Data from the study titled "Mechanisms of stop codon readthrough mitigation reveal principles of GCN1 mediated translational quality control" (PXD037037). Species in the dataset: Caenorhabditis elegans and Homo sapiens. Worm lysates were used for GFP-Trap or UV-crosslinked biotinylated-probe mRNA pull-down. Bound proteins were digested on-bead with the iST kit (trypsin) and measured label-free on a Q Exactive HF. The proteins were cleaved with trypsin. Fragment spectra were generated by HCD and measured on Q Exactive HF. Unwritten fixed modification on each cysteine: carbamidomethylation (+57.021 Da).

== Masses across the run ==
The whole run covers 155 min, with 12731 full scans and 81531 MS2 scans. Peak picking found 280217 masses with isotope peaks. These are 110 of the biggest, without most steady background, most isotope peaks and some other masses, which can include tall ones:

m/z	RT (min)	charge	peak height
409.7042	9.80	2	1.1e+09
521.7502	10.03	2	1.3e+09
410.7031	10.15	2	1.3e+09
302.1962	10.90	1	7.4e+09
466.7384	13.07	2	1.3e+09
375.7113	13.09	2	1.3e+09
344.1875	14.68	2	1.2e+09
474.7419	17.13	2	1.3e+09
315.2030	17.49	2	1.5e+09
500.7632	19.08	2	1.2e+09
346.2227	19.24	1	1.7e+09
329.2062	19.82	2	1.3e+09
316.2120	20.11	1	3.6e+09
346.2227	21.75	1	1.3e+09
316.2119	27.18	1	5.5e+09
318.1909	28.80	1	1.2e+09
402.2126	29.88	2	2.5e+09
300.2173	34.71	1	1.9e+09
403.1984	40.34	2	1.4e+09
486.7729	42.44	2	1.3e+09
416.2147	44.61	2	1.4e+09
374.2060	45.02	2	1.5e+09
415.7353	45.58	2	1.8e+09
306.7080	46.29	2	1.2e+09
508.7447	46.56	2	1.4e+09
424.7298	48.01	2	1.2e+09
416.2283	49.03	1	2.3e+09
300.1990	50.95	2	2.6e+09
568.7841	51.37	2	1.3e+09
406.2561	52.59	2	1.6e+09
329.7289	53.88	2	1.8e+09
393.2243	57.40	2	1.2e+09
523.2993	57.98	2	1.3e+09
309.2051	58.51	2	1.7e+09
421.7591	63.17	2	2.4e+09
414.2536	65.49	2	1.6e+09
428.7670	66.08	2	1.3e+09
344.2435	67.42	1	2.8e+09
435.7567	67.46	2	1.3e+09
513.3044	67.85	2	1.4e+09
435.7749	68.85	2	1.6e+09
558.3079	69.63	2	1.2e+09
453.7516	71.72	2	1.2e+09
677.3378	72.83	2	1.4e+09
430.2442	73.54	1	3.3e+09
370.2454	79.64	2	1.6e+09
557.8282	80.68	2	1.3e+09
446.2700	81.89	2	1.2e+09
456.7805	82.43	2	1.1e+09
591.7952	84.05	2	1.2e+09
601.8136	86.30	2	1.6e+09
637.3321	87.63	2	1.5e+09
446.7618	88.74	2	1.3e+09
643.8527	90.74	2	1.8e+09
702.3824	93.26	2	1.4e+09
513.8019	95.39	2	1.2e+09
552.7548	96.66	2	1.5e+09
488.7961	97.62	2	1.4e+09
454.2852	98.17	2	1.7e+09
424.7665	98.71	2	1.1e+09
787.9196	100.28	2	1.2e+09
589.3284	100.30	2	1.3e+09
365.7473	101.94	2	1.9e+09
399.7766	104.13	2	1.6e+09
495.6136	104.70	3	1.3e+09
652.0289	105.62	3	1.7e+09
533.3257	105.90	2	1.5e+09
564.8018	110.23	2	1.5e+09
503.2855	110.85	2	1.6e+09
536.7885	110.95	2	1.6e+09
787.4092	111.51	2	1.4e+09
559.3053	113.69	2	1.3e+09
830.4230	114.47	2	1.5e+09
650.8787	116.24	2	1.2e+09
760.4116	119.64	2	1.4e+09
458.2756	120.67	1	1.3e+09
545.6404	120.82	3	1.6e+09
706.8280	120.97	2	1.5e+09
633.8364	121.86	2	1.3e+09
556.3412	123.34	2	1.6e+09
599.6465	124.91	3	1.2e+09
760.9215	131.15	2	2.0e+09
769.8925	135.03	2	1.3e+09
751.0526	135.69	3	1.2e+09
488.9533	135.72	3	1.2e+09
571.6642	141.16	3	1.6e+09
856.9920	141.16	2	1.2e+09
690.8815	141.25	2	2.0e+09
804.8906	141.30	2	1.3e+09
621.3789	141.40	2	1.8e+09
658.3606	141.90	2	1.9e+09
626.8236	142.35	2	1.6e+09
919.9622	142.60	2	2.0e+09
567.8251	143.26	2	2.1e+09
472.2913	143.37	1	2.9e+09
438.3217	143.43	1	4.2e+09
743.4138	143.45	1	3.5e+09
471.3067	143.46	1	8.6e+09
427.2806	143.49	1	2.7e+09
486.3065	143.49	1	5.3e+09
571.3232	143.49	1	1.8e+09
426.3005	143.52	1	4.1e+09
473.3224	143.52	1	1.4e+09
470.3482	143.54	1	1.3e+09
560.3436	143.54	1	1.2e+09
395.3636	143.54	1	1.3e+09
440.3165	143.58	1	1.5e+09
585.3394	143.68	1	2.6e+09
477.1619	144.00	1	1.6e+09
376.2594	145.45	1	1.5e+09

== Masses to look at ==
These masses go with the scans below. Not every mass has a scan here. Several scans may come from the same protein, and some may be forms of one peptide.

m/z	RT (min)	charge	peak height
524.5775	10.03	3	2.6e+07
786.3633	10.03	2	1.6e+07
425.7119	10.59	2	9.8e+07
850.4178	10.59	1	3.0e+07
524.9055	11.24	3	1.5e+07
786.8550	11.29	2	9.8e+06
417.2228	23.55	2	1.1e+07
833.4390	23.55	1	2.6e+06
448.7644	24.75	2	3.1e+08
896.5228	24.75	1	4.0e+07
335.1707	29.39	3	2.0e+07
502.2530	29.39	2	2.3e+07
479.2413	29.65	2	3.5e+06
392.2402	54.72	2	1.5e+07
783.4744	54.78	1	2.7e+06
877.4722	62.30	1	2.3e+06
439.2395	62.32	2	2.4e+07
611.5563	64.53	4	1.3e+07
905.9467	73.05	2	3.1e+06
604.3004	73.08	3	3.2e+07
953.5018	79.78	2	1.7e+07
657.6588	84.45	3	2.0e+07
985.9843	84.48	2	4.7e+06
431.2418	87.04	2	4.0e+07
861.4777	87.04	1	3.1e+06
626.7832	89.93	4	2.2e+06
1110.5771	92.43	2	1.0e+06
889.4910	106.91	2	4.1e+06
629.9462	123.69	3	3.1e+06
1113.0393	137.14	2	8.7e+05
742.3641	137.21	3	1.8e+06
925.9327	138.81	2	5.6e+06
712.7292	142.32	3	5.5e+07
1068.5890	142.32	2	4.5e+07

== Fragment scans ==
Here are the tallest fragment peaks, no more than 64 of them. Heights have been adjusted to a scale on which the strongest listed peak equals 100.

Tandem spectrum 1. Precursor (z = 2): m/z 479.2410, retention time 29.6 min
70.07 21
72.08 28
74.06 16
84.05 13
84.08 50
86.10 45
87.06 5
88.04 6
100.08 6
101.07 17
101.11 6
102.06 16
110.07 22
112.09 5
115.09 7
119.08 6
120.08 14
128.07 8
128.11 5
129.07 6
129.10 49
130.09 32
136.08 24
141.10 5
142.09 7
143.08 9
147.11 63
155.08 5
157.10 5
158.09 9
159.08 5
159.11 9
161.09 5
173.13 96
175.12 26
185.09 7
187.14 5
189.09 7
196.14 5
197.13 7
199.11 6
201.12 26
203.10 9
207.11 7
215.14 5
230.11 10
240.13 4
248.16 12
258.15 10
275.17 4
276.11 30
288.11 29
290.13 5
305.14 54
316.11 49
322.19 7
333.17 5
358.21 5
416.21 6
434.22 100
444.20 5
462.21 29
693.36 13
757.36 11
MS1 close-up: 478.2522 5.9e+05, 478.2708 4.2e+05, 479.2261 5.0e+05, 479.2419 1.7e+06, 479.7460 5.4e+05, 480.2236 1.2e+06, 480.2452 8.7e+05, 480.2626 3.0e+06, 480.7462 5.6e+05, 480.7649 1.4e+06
Suggested sequence: TVTSFM[Oxidation]QK
Confidence: doubtful, 35%
Alternative assignments: something else (leaning, 65%)
From: ATP-dependent RNA helicase cgh-1 (cgh-1, Q95YF3), if the peptide is right
Peak annotations:
173.13  a2
147.11  y1
84.08  immonium K-NH3
129.10  y1-H2O
130.09  y1-NH3
72.08  immonium V
201.12  b2
101.07  immonium Q
74.06  a1
120.08  immonium F
693.36  y6-CH4SO
84.05  immonium Q-NH3
757.36  y6
258.15  y2-NH3
101.11  immonium K
358.21  y3-CH4SO
275.17  y2

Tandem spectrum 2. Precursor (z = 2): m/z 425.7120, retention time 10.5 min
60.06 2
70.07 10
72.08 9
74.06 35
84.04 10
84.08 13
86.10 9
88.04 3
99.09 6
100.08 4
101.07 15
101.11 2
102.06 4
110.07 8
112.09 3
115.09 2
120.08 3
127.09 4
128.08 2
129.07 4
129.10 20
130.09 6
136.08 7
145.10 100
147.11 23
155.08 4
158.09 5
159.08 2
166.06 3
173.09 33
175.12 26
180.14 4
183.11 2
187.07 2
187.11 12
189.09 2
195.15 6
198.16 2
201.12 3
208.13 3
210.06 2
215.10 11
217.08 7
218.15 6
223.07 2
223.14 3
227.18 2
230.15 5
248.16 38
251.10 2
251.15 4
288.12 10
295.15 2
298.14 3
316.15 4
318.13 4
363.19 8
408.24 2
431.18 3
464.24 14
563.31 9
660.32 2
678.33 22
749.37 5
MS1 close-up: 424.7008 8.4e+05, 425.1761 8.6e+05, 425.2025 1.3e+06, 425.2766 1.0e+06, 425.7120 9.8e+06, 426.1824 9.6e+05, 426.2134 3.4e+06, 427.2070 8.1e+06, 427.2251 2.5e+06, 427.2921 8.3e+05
Suggested sequence: TADVTDTK
Confidence: confident, 99%
From: ATP-dependent RNA helicase cgh-1 (cgh-1, Q95YF3)
Peak annotations:
145.10  a2
248.16  y2
74.06  a1
173.09  b2
147.11  y1
678.33  y6
129.10  y1-H2O
464.24  y4
84.08  immonium K-NH3
187.11  DV-CO internal
215.10  DV internal
288.12  b3
563.31  y5
72.08  immonium V
363.19  y3
217.08  TD internal
130.09  y1-NH3
230.15  y2-H2O
749.37  y7
318.13  TDT internal
316.15  DVT internal
155.08  b2-H2O
201.12  VT internal
298.14  DVT-H2O internal
88.04  immonium D
431.18  DVTD internal
189.09  TD-CO internal
660.32  y6-H2O
159.08  AD-CO internal
187.07  AD internal
183.11  VT-H2O internal
101.11  immonium K

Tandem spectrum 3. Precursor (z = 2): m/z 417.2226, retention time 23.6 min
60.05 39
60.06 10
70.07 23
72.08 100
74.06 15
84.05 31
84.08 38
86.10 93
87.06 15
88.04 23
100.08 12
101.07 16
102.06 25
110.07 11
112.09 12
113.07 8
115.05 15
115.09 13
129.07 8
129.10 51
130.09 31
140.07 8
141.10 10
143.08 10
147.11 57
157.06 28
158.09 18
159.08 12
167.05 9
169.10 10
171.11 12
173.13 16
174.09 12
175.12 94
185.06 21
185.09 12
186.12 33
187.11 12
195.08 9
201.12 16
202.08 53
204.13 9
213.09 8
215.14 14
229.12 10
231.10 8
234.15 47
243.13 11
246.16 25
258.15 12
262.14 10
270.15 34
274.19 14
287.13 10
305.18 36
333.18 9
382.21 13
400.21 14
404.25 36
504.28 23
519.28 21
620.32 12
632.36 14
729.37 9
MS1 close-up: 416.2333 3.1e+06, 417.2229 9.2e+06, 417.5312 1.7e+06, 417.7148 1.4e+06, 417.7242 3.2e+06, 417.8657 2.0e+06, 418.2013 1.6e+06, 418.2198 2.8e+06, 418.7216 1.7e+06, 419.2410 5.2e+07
Suggested sequence: SNLDVASK
Confidence: confident, 99%
From: Mannosyl-oligosaccharide 1,2-alpha-mannosidase mans-2 (mans-2, Q18788)
Peak annotations:
72.08  immonium V
86.10  immonium L/I
147.11  y1
202.08  b2
129.10  y1-H2O
234.15  y2
60.05  a1
84.08  immonium K-NH3
404.25  y4
305.18  y3
130.09  y1-NH3
88.04  immonium D
519.28  y5
185.06  b2-NH3
87.06  immonium N
632.36  y6
174.09  a2
258.15  VAS internal
729.37  y7-NH3

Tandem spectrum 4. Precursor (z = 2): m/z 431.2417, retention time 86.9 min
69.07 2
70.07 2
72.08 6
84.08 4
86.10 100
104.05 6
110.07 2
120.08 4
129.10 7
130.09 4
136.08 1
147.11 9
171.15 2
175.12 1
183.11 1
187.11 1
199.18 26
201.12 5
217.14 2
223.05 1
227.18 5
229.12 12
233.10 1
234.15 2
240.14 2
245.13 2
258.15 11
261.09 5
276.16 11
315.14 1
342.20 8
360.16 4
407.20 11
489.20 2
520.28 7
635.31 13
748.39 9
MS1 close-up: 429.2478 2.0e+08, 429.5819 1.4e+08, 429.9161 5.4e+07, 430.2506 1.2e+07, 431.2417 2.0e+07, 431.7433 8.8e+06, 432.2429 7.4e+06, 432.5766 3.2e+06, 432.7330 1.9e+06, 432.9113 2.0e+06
Suggested sequence: ILDLMEK
Confidence: confident, 99%
From: ATP-dependent RNA helicase cgh-1 (cgh-1, Q95YF3)
Peak annotations:
86.10  immonium L/I
199.18  a2
635.31  y5
229.12  LD internal
276.16  y2
407.20  y3
258.15  y2-H2O
147.11  y1
748.39  y6
342.20  b3
520.28  y4
129.10  y1-H2O
104.05  immonium M
201.12  LD-CO internal
261.09  ME internal
227.18  b2
130.09  y1-NH3
360.16  DLM internal
84.08  immonium K-NH3
489.20  DLME internal
245.13  LM internal
217.14  LM-CO internal
233.10  ME-CO internal

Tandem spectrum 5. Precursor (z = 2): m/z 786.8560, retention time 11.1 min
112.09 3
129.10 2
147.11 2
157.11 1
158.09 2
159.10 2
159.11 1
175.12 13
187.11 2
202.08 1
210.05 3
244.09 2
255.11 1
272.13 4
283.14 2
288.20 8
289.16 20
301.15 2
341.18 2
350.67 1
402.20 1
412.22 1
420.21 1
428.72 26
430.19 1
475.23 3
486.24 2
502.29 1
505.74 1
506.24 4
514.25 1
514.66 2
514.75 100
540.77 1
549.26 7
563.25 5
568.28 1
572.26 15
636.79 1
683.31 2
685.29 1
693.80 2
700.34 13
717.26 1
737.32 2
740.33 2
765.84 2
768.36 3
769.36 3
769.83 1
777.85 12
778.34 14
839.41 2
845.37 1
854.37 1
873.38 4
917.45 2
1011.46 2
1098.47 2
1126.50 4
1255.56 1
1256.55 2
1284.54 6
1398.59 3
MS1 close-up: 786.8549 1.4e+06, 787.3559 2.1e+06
Suggested sequence: VSNEN[Deamidated]GDRPQGENR
Confidence: confident, 99%
From: Hyaluronan/mRNA-binding protein domain-containing protein (vig-1, H2KYR1)
Peak annotations:
514.75  y9++
428.72  y7++
289.16  y2
572.26  y10++
778.34  parent-NH3++
700.34  y6
175.12  y1
777.85  parent-H2O++
1284.54  b12
563.25  y10-H2O++
873.38  b8
1126.50  y10-NH3
506.24  y9-NH3++
272.13  y2-NH3
475.23  y4
1398.59  b13
112.09  immonium R-NH3
1011.46  y9-NH3
158.09  y1-NH3
187.11  b2
244.09  NE internal
283.14  b3-H2O
1098.47  b10
693.80  y12++
1256.55  a12
683.31  y6-NH3
737.32  y13++
839.41  y7-NH3
486.24  y8++
301.15  b3
505.74  y9-H2O++
636.79  y11++
685.29  y12-NH3++
717.26  b7
430.19  b4
202.08  SN internal
159.11  a2
420.21  y7-NH3++
845.37  a8
157.11  y1-H2O
402.20  a4

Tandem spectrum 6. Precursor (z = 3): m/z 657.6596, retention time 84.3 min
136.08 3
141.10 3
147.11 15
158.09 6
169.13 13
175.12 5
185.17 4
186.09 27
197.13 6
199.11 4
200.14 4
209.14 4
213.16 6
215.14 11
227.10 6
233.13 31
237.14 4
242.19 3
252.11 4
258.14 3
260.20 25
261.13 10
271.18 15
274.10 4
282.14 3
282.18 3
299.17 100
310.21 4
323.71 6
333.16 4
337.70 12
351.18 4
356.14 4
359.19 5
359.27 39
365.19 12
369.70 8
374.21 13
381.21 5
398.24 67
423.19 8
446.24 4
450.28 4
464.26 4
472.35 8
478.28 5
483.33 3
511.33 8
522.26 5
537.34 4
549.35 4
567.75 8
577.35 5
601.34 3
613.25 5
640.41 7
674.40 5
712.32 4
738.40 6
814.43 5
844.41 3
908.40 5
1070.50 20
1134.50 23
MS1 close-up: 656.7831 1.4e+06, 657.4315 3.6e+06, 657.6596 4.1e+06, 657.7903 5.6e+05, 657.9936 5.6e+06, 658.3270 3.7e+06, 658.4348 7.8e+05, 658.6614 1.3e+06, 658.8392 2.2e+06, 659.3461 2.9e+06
Suggested sequence: M[Oxidation]LILNHVPEEQEVM[Oxidation]EK
Confidence: confident, 99%
From: Saposin B-type domain-containing protein (spp-13, O17387)
Peak annotations:
233.13  a2
1134.50  y9
1070.50  y9-CH4SO
147.11  y1
374.21  b3
365.19  LNH internal
261.13  b2
423.19  y3
567.75  y9++
369.70  b6++
197.13  b2-CH4SO
738.40  b6
478.28  ILNH internal
613.25  PEEQE internal
522.26  y4
674.40  b6-CH4SO
359.19  y3-CH4SO
908.40  y7
464.26  LNHV internal
310.21  b3-CH4SO
356.14  PEE internal
351.18  NHV internal
537.34  b5-CH4SO
712.32  PEEQEV internal
601.34  b5
258.14  y2-H2O
844.41  y7-CH4SO

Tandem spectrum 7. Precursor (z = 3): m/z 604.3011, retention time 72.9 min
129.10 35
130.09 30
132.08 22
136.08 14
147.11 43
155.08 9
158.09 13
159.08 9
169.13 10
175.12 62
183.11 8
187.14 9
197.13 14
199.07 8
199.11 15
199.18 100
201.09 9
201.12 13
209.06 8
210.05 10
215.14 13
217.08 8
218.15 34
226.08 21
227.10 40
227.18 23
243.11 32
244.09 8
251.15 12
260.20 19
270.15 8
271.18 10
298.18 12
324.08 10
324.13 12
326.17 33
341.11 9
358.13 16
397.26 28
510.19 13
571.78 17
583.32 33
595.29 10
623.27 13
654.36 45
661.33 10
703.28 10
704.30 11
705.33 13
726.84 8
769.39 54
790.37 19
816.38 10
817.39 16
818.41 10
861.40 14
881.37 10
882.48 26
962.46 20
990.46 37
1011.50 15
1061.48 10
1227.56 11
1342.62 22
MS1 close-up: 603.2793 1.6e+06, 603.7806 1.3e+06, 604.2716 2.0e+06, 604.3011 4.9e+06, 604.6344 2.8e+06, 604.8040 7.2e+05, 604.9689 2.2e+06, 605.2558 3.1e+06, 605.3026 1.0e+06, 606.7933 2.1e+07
Suggested sequence: LINQDSEELDAGEHLK
Confidence: confident, 99%
From: protein-disulfide reductase (CELE_R05H5.3, Q21763)
Peak annotations:
199.18  a2
769.39  y7
654.36  y6
147.11  y1
129.10  y1-H2O
583.32  y5
130.09  y1-NH3
397.26  y3
882.48  y8
227.18  b2
1342.62  y12
260.20  y2
1011.50  y9
324.13  GEH internal
726.84  y13-H2O++
244.09  DAG internal

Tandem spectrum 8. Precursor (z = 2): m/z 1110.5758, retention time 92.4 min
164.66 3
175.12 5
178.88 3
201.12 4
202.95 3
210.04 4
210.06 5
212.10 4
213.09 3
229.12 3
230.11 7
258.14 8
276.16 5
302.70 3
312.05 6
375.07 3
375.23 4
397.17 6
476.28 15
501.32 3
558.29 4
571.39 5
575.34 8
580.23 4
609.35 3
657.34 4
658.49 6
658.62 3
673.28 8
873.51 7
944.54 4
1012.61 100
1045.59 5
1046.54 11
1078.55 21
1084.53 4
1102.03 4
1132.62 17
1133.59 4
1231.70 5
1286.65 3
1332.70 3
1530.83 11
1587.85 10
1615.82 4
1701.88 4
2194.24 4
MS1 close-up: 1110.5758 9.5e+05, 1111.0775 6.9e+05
Suggested sequence: QTTTSNGPTTVSTAAQVVTVEK
Confidence: confident, 99%
From: Guanyl-specific ribonuclease pgl-3 (pgl-3, G5EBV6)
Peak annotations:
1132.62  y11
476.28  y4
1530.83  y15
1046.54  y21++
1587.85  y16
575.34  y5
673.28  b7-NH3
258.14  y2-H2O
873.51  y8
230.11  b2
276.16  y2
1231.70  y12
1045.59  y10
1701.88  y17
944.54  y9
375.23  y3
558.29  y11-NH3++
212.10  b2-H2O
213.09  b2-NH3

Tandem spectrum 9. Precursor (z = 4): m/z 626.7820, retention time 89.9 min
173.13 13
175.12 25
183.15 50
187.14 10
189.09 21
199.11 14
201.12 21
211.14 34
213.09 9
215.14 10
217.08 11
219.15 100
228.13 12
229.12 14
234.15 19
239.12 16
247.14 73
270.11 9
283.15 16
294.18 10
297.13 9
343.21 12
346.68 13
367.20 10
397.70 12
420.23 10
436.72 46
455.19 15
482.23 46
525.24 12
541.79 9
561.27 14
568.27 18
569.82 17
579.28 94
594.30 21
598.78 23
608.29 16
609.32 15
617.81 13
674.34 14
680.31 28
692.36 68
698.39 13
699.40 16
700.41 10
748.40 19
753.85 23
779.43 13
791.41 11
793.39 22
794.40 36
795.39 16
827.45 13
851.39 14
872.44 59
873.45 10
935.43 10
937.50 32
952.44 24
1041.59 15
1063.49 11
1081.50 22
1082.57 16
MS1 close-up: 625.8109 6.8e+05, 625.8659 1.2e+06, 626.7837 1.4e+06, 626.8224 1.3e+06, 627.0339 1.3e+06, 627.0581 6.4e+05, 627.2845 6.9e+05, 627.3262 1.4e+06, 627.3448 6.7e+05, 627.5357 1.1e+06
Suggested sequence: SETHIGPEM[Oxidation]FYFNERDEATSK
Confidence: fairly confident, 90%
From: Mannosyl-oligosaccharide 1,2-alpha-mannosidase mans-2 (mans-2, Q18788)
Peak annotations:
680.31  y11++
598.78  y10++
753.85  y12++
1081.50  b10-CH4SO
189.09  a2
234.15  y2
568.27  b5
455.19  b4
851.39  b8
525.24  y9++
217.08  b2
935.43  y8

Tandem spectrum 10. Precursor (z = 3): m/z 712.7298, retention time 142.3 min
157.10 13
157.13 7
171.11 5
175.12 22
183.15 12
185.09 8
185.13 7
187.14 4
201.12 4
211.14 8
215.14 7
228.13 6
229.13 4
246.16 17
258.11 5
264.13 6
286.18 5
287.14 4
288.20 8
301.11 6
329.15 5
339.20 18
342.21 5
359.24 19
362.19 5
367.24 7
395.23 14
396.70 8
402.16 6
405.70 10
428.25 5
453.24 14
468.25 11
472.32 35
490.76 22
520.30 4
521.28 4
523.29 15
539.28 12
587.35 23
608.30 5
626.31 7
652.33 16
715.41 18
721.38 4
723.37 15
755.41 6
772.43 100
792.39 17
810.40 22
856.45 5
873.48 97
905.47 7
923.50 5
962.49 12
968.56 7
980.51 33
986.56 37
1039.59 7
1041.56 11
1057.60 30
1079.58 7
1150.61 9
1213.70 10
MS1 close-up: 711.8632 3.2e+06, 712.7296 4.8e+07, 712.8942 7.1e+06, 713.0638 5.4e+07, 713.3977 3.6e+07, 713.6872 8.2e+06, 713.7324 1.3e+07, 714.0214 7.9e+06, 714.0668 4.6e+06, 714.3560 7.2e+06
Suggested sequence: PSPIQEASIGVALTGQDILAR
Confidence: confident, 99%
From: ATP-dependent RNA helicase cgh-1 (cgh-1, Q95YF3)
Peak annotations:
772.43  y7
873.48  y8
986.56  y9
472.32  y4
980.51  b10
1057.60  y10
587.35  y5
175.12  y1
810.40  b8
359.24  y3
339.20  PIQ internal
715.41  y6
792.39  b8-H2O
246.16  y2
652.33  b6
723.37  b7
523.29  b5
395.23  b4
157.10  a2
962.49  b10-H2O
539.28  PIQEA internal
183.15  PI-CO internal
468.25  PIQE internal
1213.70  y12
1150.61  b12
211.14  PI internal
185.09  b2
968.56  y9-H2O
905.47  b9-H2O
157.13  AL-CO internal
1079.58  b11
185.13  AL internal
215.14  LT internal
1039.59  y10-H2O
626.31  PIQEAS internal
367.24  a4
228.13  GVA internal
264.13  b3-H2O
402.16  TGQD internal
301.11  GQD internal
755.41  y7-NH3
171.11  IG internal
329.15  QEA internal
342.21  y3-NH3
856.45  y8-NH3
286.18  ALT internal
258.11  QE internal
520.30  y10-H2O++
229.13  y2-NH3
187.14  LT-CO internal
201.12  SI internal
287.14  TGQ internal

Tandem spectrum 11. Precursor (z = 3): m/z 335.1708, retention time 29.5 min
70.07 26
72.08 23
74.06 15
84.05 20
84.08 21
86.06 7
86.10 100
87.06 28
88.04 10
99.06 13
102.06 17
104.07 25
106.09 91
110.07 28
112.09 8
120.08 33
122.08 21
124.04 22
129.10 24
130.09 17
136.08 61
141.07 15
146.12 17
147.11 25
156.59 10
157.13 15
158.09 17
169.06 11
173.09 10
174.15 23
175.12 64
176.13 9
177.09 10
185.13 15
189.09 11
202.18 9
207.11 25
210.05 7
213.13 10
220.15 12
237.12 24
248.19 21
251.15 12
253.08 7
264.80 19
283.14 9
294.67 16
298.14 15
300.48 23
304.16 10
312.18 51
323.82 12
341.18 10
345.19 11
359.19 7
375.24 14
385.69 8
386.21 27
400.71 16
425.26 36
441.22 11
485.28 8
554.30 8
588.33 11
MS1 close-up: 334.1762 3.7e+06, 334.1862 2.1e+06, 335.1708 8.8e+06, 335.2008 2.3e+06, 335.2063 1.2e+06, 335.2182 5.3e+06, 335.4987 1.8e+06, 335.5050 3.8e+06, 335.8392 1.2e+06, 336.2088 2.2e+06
Suggested sequence: NAETYLHR
Confidence: confident, 99%
From: ATP-dependent RNA helicase cgh-1 (cgh-1, Q95YF3)
Peak annotations:
86.10  immonium L/I
175.12  y1
136.08  immonium Y
312.18  y2
425.26  y3
110.07  immonium H
87.06  a1
84.05  immonium E-H2O
158.09  a2
102.06  immonium E
294.67  y4++
400.71  y6-H2O++
74.06  immonium T
588.33  y4
169.06  b2-NH3
345.19  y5++
213.13  y3++
156.59  y2++
112.09  immonium R-NH3

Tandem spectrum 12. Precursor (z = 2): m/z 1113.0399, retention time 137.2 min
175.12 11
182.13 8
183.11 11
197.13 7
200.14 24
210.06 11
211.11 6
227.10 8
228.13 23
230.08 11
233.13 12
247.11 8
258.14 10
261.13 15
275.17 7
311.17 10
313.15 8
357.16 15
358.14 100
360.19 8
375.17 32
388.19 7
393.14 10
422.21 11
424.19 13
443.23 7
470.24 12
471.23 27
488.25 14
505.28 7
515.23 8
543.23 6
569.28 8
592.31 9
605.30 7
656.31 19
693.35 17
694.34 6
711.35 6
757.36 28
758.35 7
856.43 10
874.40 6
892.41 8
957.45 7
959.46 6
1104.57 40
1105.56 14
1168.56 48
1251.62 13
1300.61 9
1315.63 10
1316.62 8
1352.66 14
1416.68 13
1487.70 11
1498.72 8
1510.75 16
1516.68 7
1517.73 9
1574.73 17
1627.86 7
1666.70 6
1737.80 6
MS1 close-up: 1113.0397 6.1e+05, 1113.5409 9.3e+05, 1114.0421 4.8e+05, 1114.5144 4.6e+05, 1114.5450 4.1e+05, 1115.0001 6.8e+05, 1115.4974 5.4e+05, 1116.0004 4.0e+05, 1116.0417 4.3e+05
Suggested sequence: QVM[Oxidation]LYSATFPNTVTSFM[Oxidation]QK
Confidence: confident, 99%
From: ATP-dependent RNA helicase cgh-1 (cgh-1, Q95YF3)
Peak annotations:
358.14  b3-NH3
1168.56  y10
1104.57  y10-CH4SO
375.17  b3
757.36  y6
471.23  b4-NH3
200.14  a2
228.13  b2
656.31  y5
693.35  y6-CH4SO
1574.73  y14
1510.75  y14-CH4SO
261.13  M[Oxidation]L internal
357.16  b3-H2O
488.25  b4
1416.68  y12
424.19  M[Oxidation]LY internal
470.24  b4-H2O
233.13  M[Oxidation]L-CO internal
422.21  y3
1487.70  y13
311.17  b3-CH4SO
258.14  y2-NH3
856.43  y7
1315.63  y11
592.31  y5-CH4SO
247.11  VM[Oxidation] internal
569.28  y4
313.15  PNT internal
360.19  VM[Oxidation]L internal
892.41  b8-H2O
275.17  y2
505.28  y4-CH4SO
957.45  y8
1737.80  y15
211.11  b2-NH3

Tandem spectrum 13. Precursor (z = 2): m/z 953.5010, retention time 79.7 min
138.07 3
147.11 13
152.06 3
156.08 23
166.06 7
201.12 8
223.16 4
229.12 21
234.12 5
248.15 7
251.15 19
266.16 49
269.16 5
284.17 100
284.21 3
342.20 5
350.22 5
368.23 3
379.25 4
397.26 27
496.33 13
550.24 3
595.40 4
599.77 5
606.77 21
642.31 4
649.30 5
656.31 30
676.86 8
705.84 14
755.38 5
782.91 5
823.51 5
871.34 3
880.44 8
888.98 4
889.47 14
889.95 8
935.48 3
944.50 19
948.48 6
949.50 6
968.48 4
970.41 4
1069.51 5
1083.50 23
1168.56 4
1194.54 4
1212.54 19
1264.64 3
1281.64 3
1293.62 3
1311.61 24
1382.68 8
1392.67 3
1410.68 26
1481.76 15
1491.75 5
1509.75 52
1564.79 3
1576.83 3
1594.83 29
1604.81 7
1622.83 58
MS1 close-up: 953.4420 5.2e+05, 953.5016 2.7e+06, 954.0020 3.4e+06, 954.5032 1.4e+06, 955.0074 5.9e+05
Suggested sequence: EVIPDREEDEVVVIHK
Confidence: confident, 99%
From: Hyaluronan/mRNA-binding protein domain-containing protein (vig-1, H2KYR1)
Peak annotations:
284.17  y2
1622.83  b14
1509.75  b13
266.16  y2-H2O
656.31  b11++
1594.83  a14
397.26  y3
1410.68  b12
1311.61  b11
1083.50  b9
606.77  b10++
229.12  b2
251.15  IH internal
1212.54  b10
944.50  parent-H2O++
1481.76  a13
705.84  b12++
147.11  y1
496.33  y4
676.86  y11++
1382.68  a12
880.44  b15++
201.12  a2
1604.81  b14-H2O
342.20  b3
350.22  VIH internal
755.38  b13++
823.51  y7
782.91  y13++
1491.75  b13-H2O
223.16  IH-CO internal
595.40  y5
1194.54  b10-H2O
379.25  y3-H2O
888.98  y15++
968.48  b8
1392.67  b12-H2O
1564.79  y13

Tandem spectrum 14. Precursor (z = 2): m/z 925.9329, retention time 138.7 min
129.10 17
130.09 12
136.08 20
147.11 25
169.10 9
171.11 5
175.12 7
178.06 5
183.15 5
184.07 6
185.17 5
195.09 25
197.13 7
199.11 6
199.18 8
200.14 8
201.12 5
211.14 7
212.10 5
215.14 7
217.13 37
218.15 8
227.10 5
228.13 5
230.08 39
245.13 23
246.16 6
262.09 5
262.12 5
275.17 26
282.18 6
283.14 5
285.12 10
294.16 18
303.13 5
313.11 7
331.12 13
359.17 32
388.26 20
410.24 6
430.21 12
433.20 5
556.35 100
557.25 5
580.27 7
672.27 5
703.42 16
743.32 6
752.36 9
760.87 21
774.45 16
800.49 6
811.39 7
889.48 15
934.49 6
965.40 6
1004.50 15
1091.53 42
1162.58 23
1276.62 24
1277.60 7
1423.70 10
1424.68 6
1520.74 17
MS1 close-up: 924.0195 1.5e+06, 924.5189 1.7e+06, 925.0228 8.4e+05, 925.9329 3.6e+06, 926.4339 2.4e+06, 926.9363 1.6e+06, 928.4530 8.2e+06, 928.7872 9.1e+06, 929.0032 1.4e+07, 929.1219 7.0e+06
Suggested sequence: N[Deamidated]NTPFNASDDAFPALGAK
Confidence: tentative, 50%
Alternative assignments: NN[Deamidated]TPFNASDDAFPALGAK (tentative, 45%)
Positional isomers that this scan does not fully resolve.
From: Hyaluronan/mRNA-binding protein domain-containing protein (vig-1, H2KYR1)
Peak annotations under the best match:
556.35  y6
1091.53  y11
230.08  b2
217.13  PF-CO internal
359.17  PFN internal
275.17  y3
147.11  y1
1276.62  y13
245.13  PF internal
1162.58  y12
760.87  y15++
388.26  y4
129.10  y1-H2O
1520.74  y15
774.45  y8
703.42  y7
1004.50  y10
889.48  y9
331.12  b3
430.21  PFNA internal
130.09  y1-NH3
1423.70  y14
752.36  y15-NH3++
169.10  PA internal
218.15  y2
200.14  y2-H2O
313.11  b3-H2O
811.39  y16++
199.11  TP internal
410.24  PALGA internal
282.18  PAL internal
672.27  b6-NH3
171.11  LG internal
262.12  FN internal
303.13  a3
201.12  y2-NH3

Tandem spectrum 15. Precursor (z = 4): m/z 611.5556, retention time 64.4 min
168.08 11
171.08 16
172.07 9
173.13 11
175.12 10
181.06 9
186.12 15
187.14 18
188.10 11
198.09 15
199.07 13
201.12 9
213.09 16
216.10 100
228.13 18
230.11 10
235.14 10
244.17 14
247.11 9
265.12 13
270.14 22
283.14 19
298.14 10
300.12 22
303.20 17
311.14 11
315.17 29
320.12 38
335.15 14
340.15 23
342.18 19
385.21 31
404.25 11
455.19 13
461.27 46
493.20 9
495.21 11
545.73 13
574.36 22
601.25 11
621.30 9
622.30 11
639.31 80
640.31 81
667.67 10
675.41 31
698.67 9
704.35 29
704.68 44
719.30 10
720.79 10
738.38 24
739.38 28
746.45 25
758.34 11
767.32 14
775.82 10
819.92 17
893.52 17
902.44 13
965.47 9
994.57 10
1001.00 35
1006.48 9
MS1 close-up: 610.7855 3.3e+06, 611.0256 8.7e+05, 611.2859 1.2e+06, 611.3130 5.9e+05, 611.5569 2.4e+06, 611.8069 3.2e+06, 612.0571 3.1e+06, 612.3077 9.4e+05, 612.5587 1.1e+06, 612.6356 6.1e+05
Suggested sequence: unassigned

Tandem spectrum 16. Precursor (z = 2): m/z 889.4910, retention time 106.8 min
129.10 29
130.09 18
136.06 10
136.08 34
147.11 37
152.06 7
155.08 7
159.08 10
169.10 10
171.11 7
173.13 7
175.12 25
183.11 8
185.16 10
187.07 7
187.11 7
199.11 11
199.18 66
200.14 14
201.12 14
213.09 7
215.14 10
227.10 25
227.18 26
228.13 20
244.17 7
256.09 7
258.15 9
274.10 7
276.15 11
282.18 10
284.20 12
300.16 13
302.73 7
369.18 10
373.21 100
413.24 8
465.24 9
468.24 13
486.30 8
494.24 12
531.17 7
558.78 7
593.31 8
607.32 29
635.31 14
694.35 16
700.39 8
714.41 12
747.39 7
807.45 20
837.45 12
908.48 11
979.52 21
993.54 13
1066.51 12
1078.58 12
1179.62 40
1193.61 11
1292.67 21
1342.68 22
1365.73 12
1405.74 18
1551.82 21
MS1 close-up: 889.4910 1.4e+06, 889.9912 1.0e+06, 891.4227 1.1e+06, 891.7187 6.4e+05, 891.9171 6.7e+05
Suggested sequence: IIGESVTVAAHDVIPEK
Confidence: confident, 99%
From: Guanyl-specific ribonuclease pgl-3 (pgl-3, G5EBV6)
Peak annotations:
373.21  y3
199.18  a2
1179.62  y11
147.11  y1
129.10  y1-H2O
227.18  b2
227.10  PE internal
979.52  y9
1292.67  b13
1551.82  y15
130.09  y1-NH3
201.12  VT internal
300.16  IGE internal
1365.73  y13
837.45  y7
1078.58  b11
284.20  b3
199.11  PE-CO internal
1193.61  b12
908.48  y8
276.15  y2
169.10  SV-H2O internal
159.08  GE-CO internal
258.15  y2-H2O
465.24  HDVI internal
413.24  b4
486.30  y4
700.39  b7
183.11  VT-H2O internal
187.07  GE internal
173.13  VT-CO internal
171.11  IG internal
256.09  GES-H2O internal
187.11  SV internal
274.10  GES internal

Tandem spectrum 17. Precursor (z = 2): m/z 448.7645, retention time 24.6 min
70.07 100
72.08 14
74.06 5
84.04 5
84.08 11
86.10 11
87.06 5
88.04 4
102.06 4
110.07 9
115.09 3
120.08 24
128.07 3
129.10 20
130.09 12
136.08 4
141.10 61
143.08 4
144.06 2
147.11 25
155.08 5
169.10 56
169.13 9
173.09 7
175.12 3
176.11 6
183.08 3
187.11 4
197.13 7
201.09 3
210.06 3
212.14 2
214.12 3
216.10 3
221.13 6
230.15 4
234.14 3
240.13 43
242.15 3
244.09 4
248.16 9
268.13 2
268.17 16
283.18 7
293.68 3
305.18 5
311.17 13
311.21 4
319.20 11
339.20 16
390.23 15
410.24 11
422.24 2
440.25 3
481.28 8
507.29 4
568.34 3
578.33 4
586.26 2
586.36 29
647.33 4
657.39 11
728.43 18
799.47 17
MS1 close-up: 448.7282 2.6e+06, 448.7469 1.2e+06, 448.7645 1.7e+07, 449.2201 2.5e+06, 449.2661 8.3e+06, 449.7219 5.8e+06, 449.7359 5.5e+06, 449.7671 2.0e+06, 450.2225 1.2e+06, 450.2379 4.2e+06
Suggested sequence: PAAAPVAATK
Confidence: confident, 99%
From: Hyaluronan/mRNA-binding protein domain-containing protein (vig-1, H2KYR1)
Peak annotations:
70.07  immonium P
141.10  a2
169.10  b2
240.13  b3
586.36  y6
147.11  y1
129.10  y1-H2O
728.43  y8
799.47  y9
268.17  APV internal
339.20  AAPV internal
390.23  y4
72.08  immonium V
311.17  b4
130.09  y1-NH3
319.20  y3
657.39  y7
84.08  immonium K-NH3
248.16  y2
169.13  PV-CO internal
283.18  a4
173.09  AT internal
197.13  PV internal
155.08  AT-H2O internal
74.06  immonium T
230.15  y2-H2O
578.33  b7
143.08  AA internal
507.29  b6
440.25  parent-NH3++
115.09  AA-CO internal
568.34  y6-H2O
242.15  VAA internal
293.68  y6++
214.12  AAA internal
212.14  a3

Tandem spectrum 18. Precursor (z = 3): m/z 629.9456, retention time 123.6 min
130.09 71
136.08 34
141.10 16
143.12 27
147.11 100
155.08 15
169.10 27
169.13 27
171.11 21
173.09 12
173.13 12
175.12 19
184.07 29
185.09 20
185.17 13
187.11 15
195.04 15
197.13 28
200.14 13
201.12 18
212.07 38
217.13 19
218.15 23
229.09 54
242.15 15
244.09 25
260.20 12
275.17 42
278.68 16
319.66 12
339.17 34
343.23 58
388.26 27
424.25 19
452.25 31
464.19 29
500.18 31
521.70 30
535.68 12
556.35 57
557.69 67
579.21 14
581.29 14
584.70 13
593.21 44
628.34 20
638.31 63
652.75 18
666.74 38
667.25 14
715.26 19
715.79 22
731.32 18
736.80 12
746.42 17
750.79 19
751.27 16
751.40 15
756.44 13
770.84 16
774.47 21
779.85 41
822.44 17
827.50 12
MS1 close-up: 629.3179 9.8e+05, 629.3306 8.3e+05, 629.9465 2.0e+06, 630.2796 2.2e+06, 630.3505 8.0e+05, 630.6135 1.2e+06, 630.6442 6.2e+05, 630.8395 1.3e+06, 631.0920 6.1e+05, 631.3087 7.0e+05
Suggested sequence: NNTPFNASDDAFPALGAK and a calcium ion in place of two protons (+37.947 Da), position not fixed by the fragments
Confidence: tentative, 40%
Alternative assignments: something else (tentative, 60%)
From: Hyaluronan/mRNA-binding protein domain-containing protein (vig-1, H2KYR1), if the peptide is right
Peak annotations:
147.11  y1
130.09  y1-NH3
556.35  y6
229.09  b2
275.17  y3
779.85  y15++
212.07  b2-NH3
388.26  y4
218.15  y2
731.32  y14++
201.12  y2-NH3
770.84  y15-H2O++
278.68  y6++
242.15  ALG internal
200.14  y2-H2O

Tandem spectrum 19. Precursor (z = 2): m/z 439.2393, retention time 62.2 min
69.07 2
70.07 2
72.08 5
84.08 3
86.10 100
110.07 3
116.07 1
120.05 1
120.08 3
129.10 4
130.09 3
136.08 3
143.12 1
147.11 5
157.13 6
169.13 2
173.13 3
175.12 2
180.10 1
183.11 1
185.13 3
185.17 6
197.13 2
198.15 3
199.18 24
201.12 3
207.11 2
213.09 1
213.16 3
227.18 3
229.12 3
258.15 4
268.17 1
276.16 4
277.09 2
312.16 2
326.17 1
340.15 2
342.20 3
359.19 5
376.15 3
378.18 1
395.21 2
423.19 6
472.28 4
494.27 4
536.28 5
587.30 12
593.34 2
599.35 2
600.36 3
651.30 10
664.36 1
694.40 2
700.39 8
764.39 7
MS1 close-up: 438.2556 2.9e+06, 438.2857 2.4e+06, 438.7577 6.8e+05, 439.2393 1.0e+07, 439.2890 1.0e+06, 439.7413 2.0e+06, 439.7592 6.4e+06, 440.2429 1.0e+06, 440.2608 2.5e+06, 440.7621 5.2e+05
Relative to scan 4, this peptide measures about 16.00 Da heavier. Recurring here: that scan's b2, b3, y1 and y2. Moved by the same mass: scan 4's y3 to 423.19, y4 to 536.28, y5 to 651.30, y6 to 764.39.
Suggested sequence: ILDLM[Oxidation]EK
Confidence: confident, 99%
From: ATP-dependent RNA helicase cgh-1 (cgh-1, Q95YF3)
Peak annotations:
86.10  immonium L/I
199.18  a2
587.30  y5-CH4SO
651.30  y5
700.39  y6-CH4SO
764.39  y6
423.19  y3
536.28  y4
147.11  y1
359.19  y3-CH4SO
472.28  y4-CH4SO
276.16  y2
129.10  y1-H2O
258.15  y2-H2O
229.12  LD internal
227.18  b2
84.08  immonium K-NH3
201.12  LD-CO internal
130.09  y1-NH3
376.15  DLM[Oxidation] internal
342.20  b3
277.09  M[Oxidation]E internal

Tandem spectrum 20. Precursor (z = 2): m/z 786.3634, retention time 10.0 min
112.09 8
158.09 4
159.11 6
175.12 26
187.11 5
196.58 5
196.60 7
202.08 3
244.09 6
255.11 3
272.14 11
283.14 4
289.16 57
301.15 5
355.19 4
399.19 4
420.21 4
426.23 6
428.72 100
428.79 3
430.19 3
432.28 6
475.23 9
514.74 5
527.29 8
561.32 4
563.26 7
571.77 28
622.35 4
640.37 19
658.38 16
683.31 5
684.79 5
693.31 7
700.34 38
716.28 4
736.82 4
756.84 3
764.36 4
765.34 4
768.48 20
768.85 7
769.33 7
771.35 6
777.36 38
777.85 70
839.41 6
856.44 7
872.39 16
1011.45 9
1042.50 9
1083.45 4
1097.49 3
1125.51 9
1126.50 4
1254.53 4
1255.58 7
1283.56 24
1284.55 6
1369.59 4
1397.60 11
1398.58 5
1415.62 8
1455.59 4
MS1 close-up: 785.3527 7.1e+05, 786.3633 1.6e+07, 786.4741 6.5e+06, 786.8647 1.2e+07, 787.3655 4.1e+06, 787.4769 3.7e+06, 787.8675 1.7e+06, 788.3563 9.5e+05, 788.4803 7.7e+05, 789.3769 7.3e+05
Relative to scan 5, the neutral mass is about 0.99 Da lighter. Recurring here: scan 5's b3, b4, y1, y2, y4, y6, y7++ and y9++. Shifted by that mass: scan 5's b7 to 716.28, b8 to 872.39, b10 to 1097.49, b12 to 1283.56, b13 to 1397.60.
Suggested sequence: VSNENGDRPQGENR
Confidence: confident, 99%
From: Hyaluronan/mRNA-binding protein domain-containing protein (vig-1, H2KYR1)
Peak annotations:
428.72  y7++
777.85  parent-NH3++
289.16  y2
777.36  parent-H2O++
700.34  y6
571.77  y10++
175.12  y1
1283.56  b12
872.39  b8
272.14  y2-NH3
1397.60  b13
1011.45  y9-NH3
1125.51  y10-NH3
475.23  y4
112.09  immonium R-NH3
856.44  y7
563.26  y10-NH3++
693.31  y12++
244.09  NE internal
159.11  a2
839.41  y7-NH3
514.74  y9++
684.79  y12-NH3++
683.31  y6-NH3
301.15  b3
187.11  b2
420.21  y7-NH3++
283.14  b3-H2O
716.28  b7
736.82  y13++
1254.53  y11-NH3
158.09  y1-NH3
1097.49  b10
430.19  b4
202.08  SN internal

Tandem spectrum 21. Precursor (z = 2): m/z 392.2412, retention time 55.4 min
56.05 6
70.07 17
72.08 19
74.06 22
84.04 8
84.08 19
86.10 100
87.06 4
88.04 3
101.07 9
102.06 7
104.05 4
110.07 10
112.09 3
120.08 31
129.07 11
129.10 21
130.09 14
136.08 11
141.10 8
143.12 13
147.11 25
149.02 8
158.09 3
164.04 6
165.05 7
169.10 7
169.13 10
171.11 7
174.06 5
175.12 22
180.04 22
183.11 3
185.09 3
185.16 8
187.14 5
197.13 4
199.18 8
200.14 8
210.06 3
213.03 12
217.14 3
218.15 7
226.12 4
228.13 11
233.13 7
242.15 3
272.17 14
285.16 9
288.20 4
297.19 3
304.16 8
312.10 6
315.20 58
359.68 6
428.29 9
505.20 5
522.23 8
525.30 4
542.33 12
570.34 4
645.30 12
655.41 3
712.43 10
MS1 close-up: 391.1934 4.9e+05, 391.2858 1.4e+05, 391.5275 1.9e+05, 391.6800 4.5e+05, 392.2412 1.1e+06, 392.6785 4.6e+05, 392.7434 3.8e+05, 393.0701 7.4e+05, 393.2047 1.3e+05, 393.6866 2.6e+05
Suggested sequence: AGLNLPAK
Confidence: confident, 99%
From: ATP-dependent RNA helicase cgh-1 (cgh-1, Q95YF3)
Peak annotations:
86.10  immonium L/I
315.20  y3
147.11  y1
129.10  y1-H2O
84.08  immonium K-NH3
70.07  immonium P
130.09  y1-NH3
542.33  y5
129.07  b2
712.43  y7
428.29  y4
101.07  a2
285.16  GLN internal
200.14  y2-H2O
218.15  y2
525.30  y5-NH3
87.06  immonium N
655.41  y6
242.15  b3
297.19  y3-H2O

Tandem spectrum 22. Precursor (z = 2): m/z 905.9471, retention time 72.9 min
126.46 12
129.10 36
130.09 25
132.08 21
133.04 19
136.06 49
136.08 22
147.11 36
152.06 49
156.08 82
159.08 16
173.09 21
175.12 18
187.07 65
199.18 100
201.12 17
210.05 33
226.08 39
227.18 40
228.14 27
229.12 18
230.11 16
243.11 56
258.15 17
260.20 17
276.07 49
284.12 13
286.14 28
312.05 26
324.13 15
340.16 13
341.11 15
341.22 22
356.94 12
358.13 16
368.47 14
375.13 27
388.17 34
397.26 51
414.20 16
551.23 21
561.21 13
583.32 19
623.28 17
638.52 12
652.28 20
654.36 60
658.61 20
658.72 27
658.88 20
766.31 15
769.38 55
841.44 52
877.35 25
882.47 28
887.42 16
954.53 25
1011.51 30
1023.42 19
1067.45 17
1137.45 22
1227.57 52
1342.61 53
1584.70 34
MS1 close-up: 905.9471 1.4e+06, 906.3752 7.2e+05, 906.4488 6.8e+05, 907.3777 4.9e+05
Same neutral mass as scan 7, in a different charge state and at about the same time. Shared peaks include that scan's y2, y3, y5, y6, y7, y8, y9 and y12.
Suggested sequence: LINQDSEELDAGEHLK
Confidence: confident, 99%
From: protein-disulfide reductase (CELE_R05H5.3, Q21763)
Peak annotations:
199.18  a2
654.36  y6
769.38  y7
1342.61  y12
1227.57  y11
397.26  y3
227.18  b2
129.10  y1-H2O
147.11  y1
1584.70  y14
1011.51  y9
882.47  y8
130.09  y1-NH3
341.22  b3
583.32  y5
260.20  y2
358.13  NQD internal

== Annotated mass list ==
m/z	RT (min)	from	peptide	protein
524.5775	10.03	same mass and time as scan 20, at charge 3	VSNENGDRPQGENR	vig-1
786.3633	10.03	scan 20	VSNENGDRPQGENR	vig-1
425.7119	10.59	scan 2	TADVTDTK	cgh-1
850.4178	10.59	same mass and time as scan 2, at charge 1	TADVTDTK	cgh-1
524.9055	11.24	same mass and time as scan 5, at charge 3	VSNEN[Deamidated]GDRPQGENR	vig-1
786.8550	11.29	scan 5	VSNEN[Deamidated]GDRPQGENR	vig-1
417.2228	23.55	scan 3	SNLDVASK	mans-2
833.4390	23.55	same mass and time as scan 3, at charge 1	SNLDVASK	mans-2
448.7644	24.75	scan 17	PAAAPVAATK	vig-1
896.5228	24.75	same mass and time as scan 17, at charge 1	PAAAPVAATK	vig-1
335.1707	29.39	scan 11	NAETYLHR	cgh-1
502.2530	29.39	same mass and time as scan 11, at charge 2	NAETYLHR	cgh-1
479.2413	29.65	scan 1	TVTSFM[Oxidation]QK (only a guess)	cgh-1, if the peptide is right
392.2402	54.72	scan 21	AGLNLPAK	cgh-1
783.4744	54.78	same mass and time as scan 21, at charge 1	AGLNLPAK	cgh-1
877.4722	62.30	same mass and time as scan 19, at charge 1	ILDLM[Oxidation]EK	cgh-1
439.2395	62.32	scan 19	ILDLM[Oxidation]EK	cgh-1
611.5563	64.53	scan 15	no label	-
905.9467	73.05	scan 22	LINQDSEELDAGEHLK	protein-disulfide reductase (Q21763)
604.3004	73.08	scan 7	LINQDSEELDAGEHLK	protein-disulfide reductase (Q21763)
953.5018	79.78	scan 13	EVIPDREEDEVVVIHK	vig-1
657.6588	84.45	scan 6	M[Oxidation]LILNHVPEEQEVM[Oxidation]EK	spp-13
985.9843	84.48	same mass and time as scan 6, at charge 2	M[Oxidation]LILNHVPEEQEVM[Oxidation]EK	spp-13
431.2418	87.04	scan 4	ILDLMEK	cgh-1
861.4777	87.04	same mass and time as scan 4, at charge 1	ILDLMEK	cgh-1
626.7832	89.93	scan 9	SETHIGPEM[Oxidation]FYFNERDEATSK	mans-2
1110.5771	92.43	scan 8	QTTTSNGPTTVSTAAQVVTVEK	pgl-3
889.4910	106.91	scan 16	IIGESVTVAAHDVIPEK	pgl-3
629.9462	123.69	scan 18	NNTPFNASDDAFPALGAK, carrying a calcium ion in place of two protons (+37.947 Da) at an undetermined site (only a guess)	vig-1, if the peptide is right
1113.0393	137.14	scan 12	QVM[Oxidation]LYSATFPNTVTSFM[Oxidation]QK	cgh-1
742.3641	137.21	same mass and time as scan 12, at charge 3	QVM[Oxidation]LYSATFPNTVTSFM[Oxidation]QK	cgh-1
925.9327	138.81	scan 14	N[Deamidated]NTPFNASDDAFPALGAK (site uncertain)	vig-1
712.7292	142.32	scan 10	PSPIQEASIGVALTGQDILAR	cgh-1
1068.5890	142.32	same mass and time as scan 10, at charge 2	PSPIQEASIGVALTGQDILAR	cgh-1

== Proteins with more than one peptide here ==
- Scans 2, 4, 10, 11, 12, 19 and 21: 6 peptides of ATP-dependent RNA helicase cgh-1 (cgh-1, Q95YF3). These scans cover residues 21-28, 34-41, 66-86, 172-178, 218-236 and 360-367 of its 430 residues. Scan 1 may belong here too.
- Scans 3 and 9: 2 peptides of Mannosyl-oligosaccharide 1,2-alpha-mannosidase mans-2 (mans-2, Q18788). These scans cover residues 271-278 and 463-483 of its 590 residues.
- Scans 5, 13, 14, 17 and 20: 4 peptides of Hyaluronan/mRNA-binding protein domain-containing protein (vig-1, H2KYR1). These scans cover residues 54-63, 91-104, 291-306 and 361-378 of its 378 residues. Scan 18 may belong here too.
- Scans 8 and 16: 2 peptides of Guanyl-specific ribonuclease pgl-3 (pgl-3, G5EBV6). These scans cover residues 459-480 and 504-520 of its 693 residues.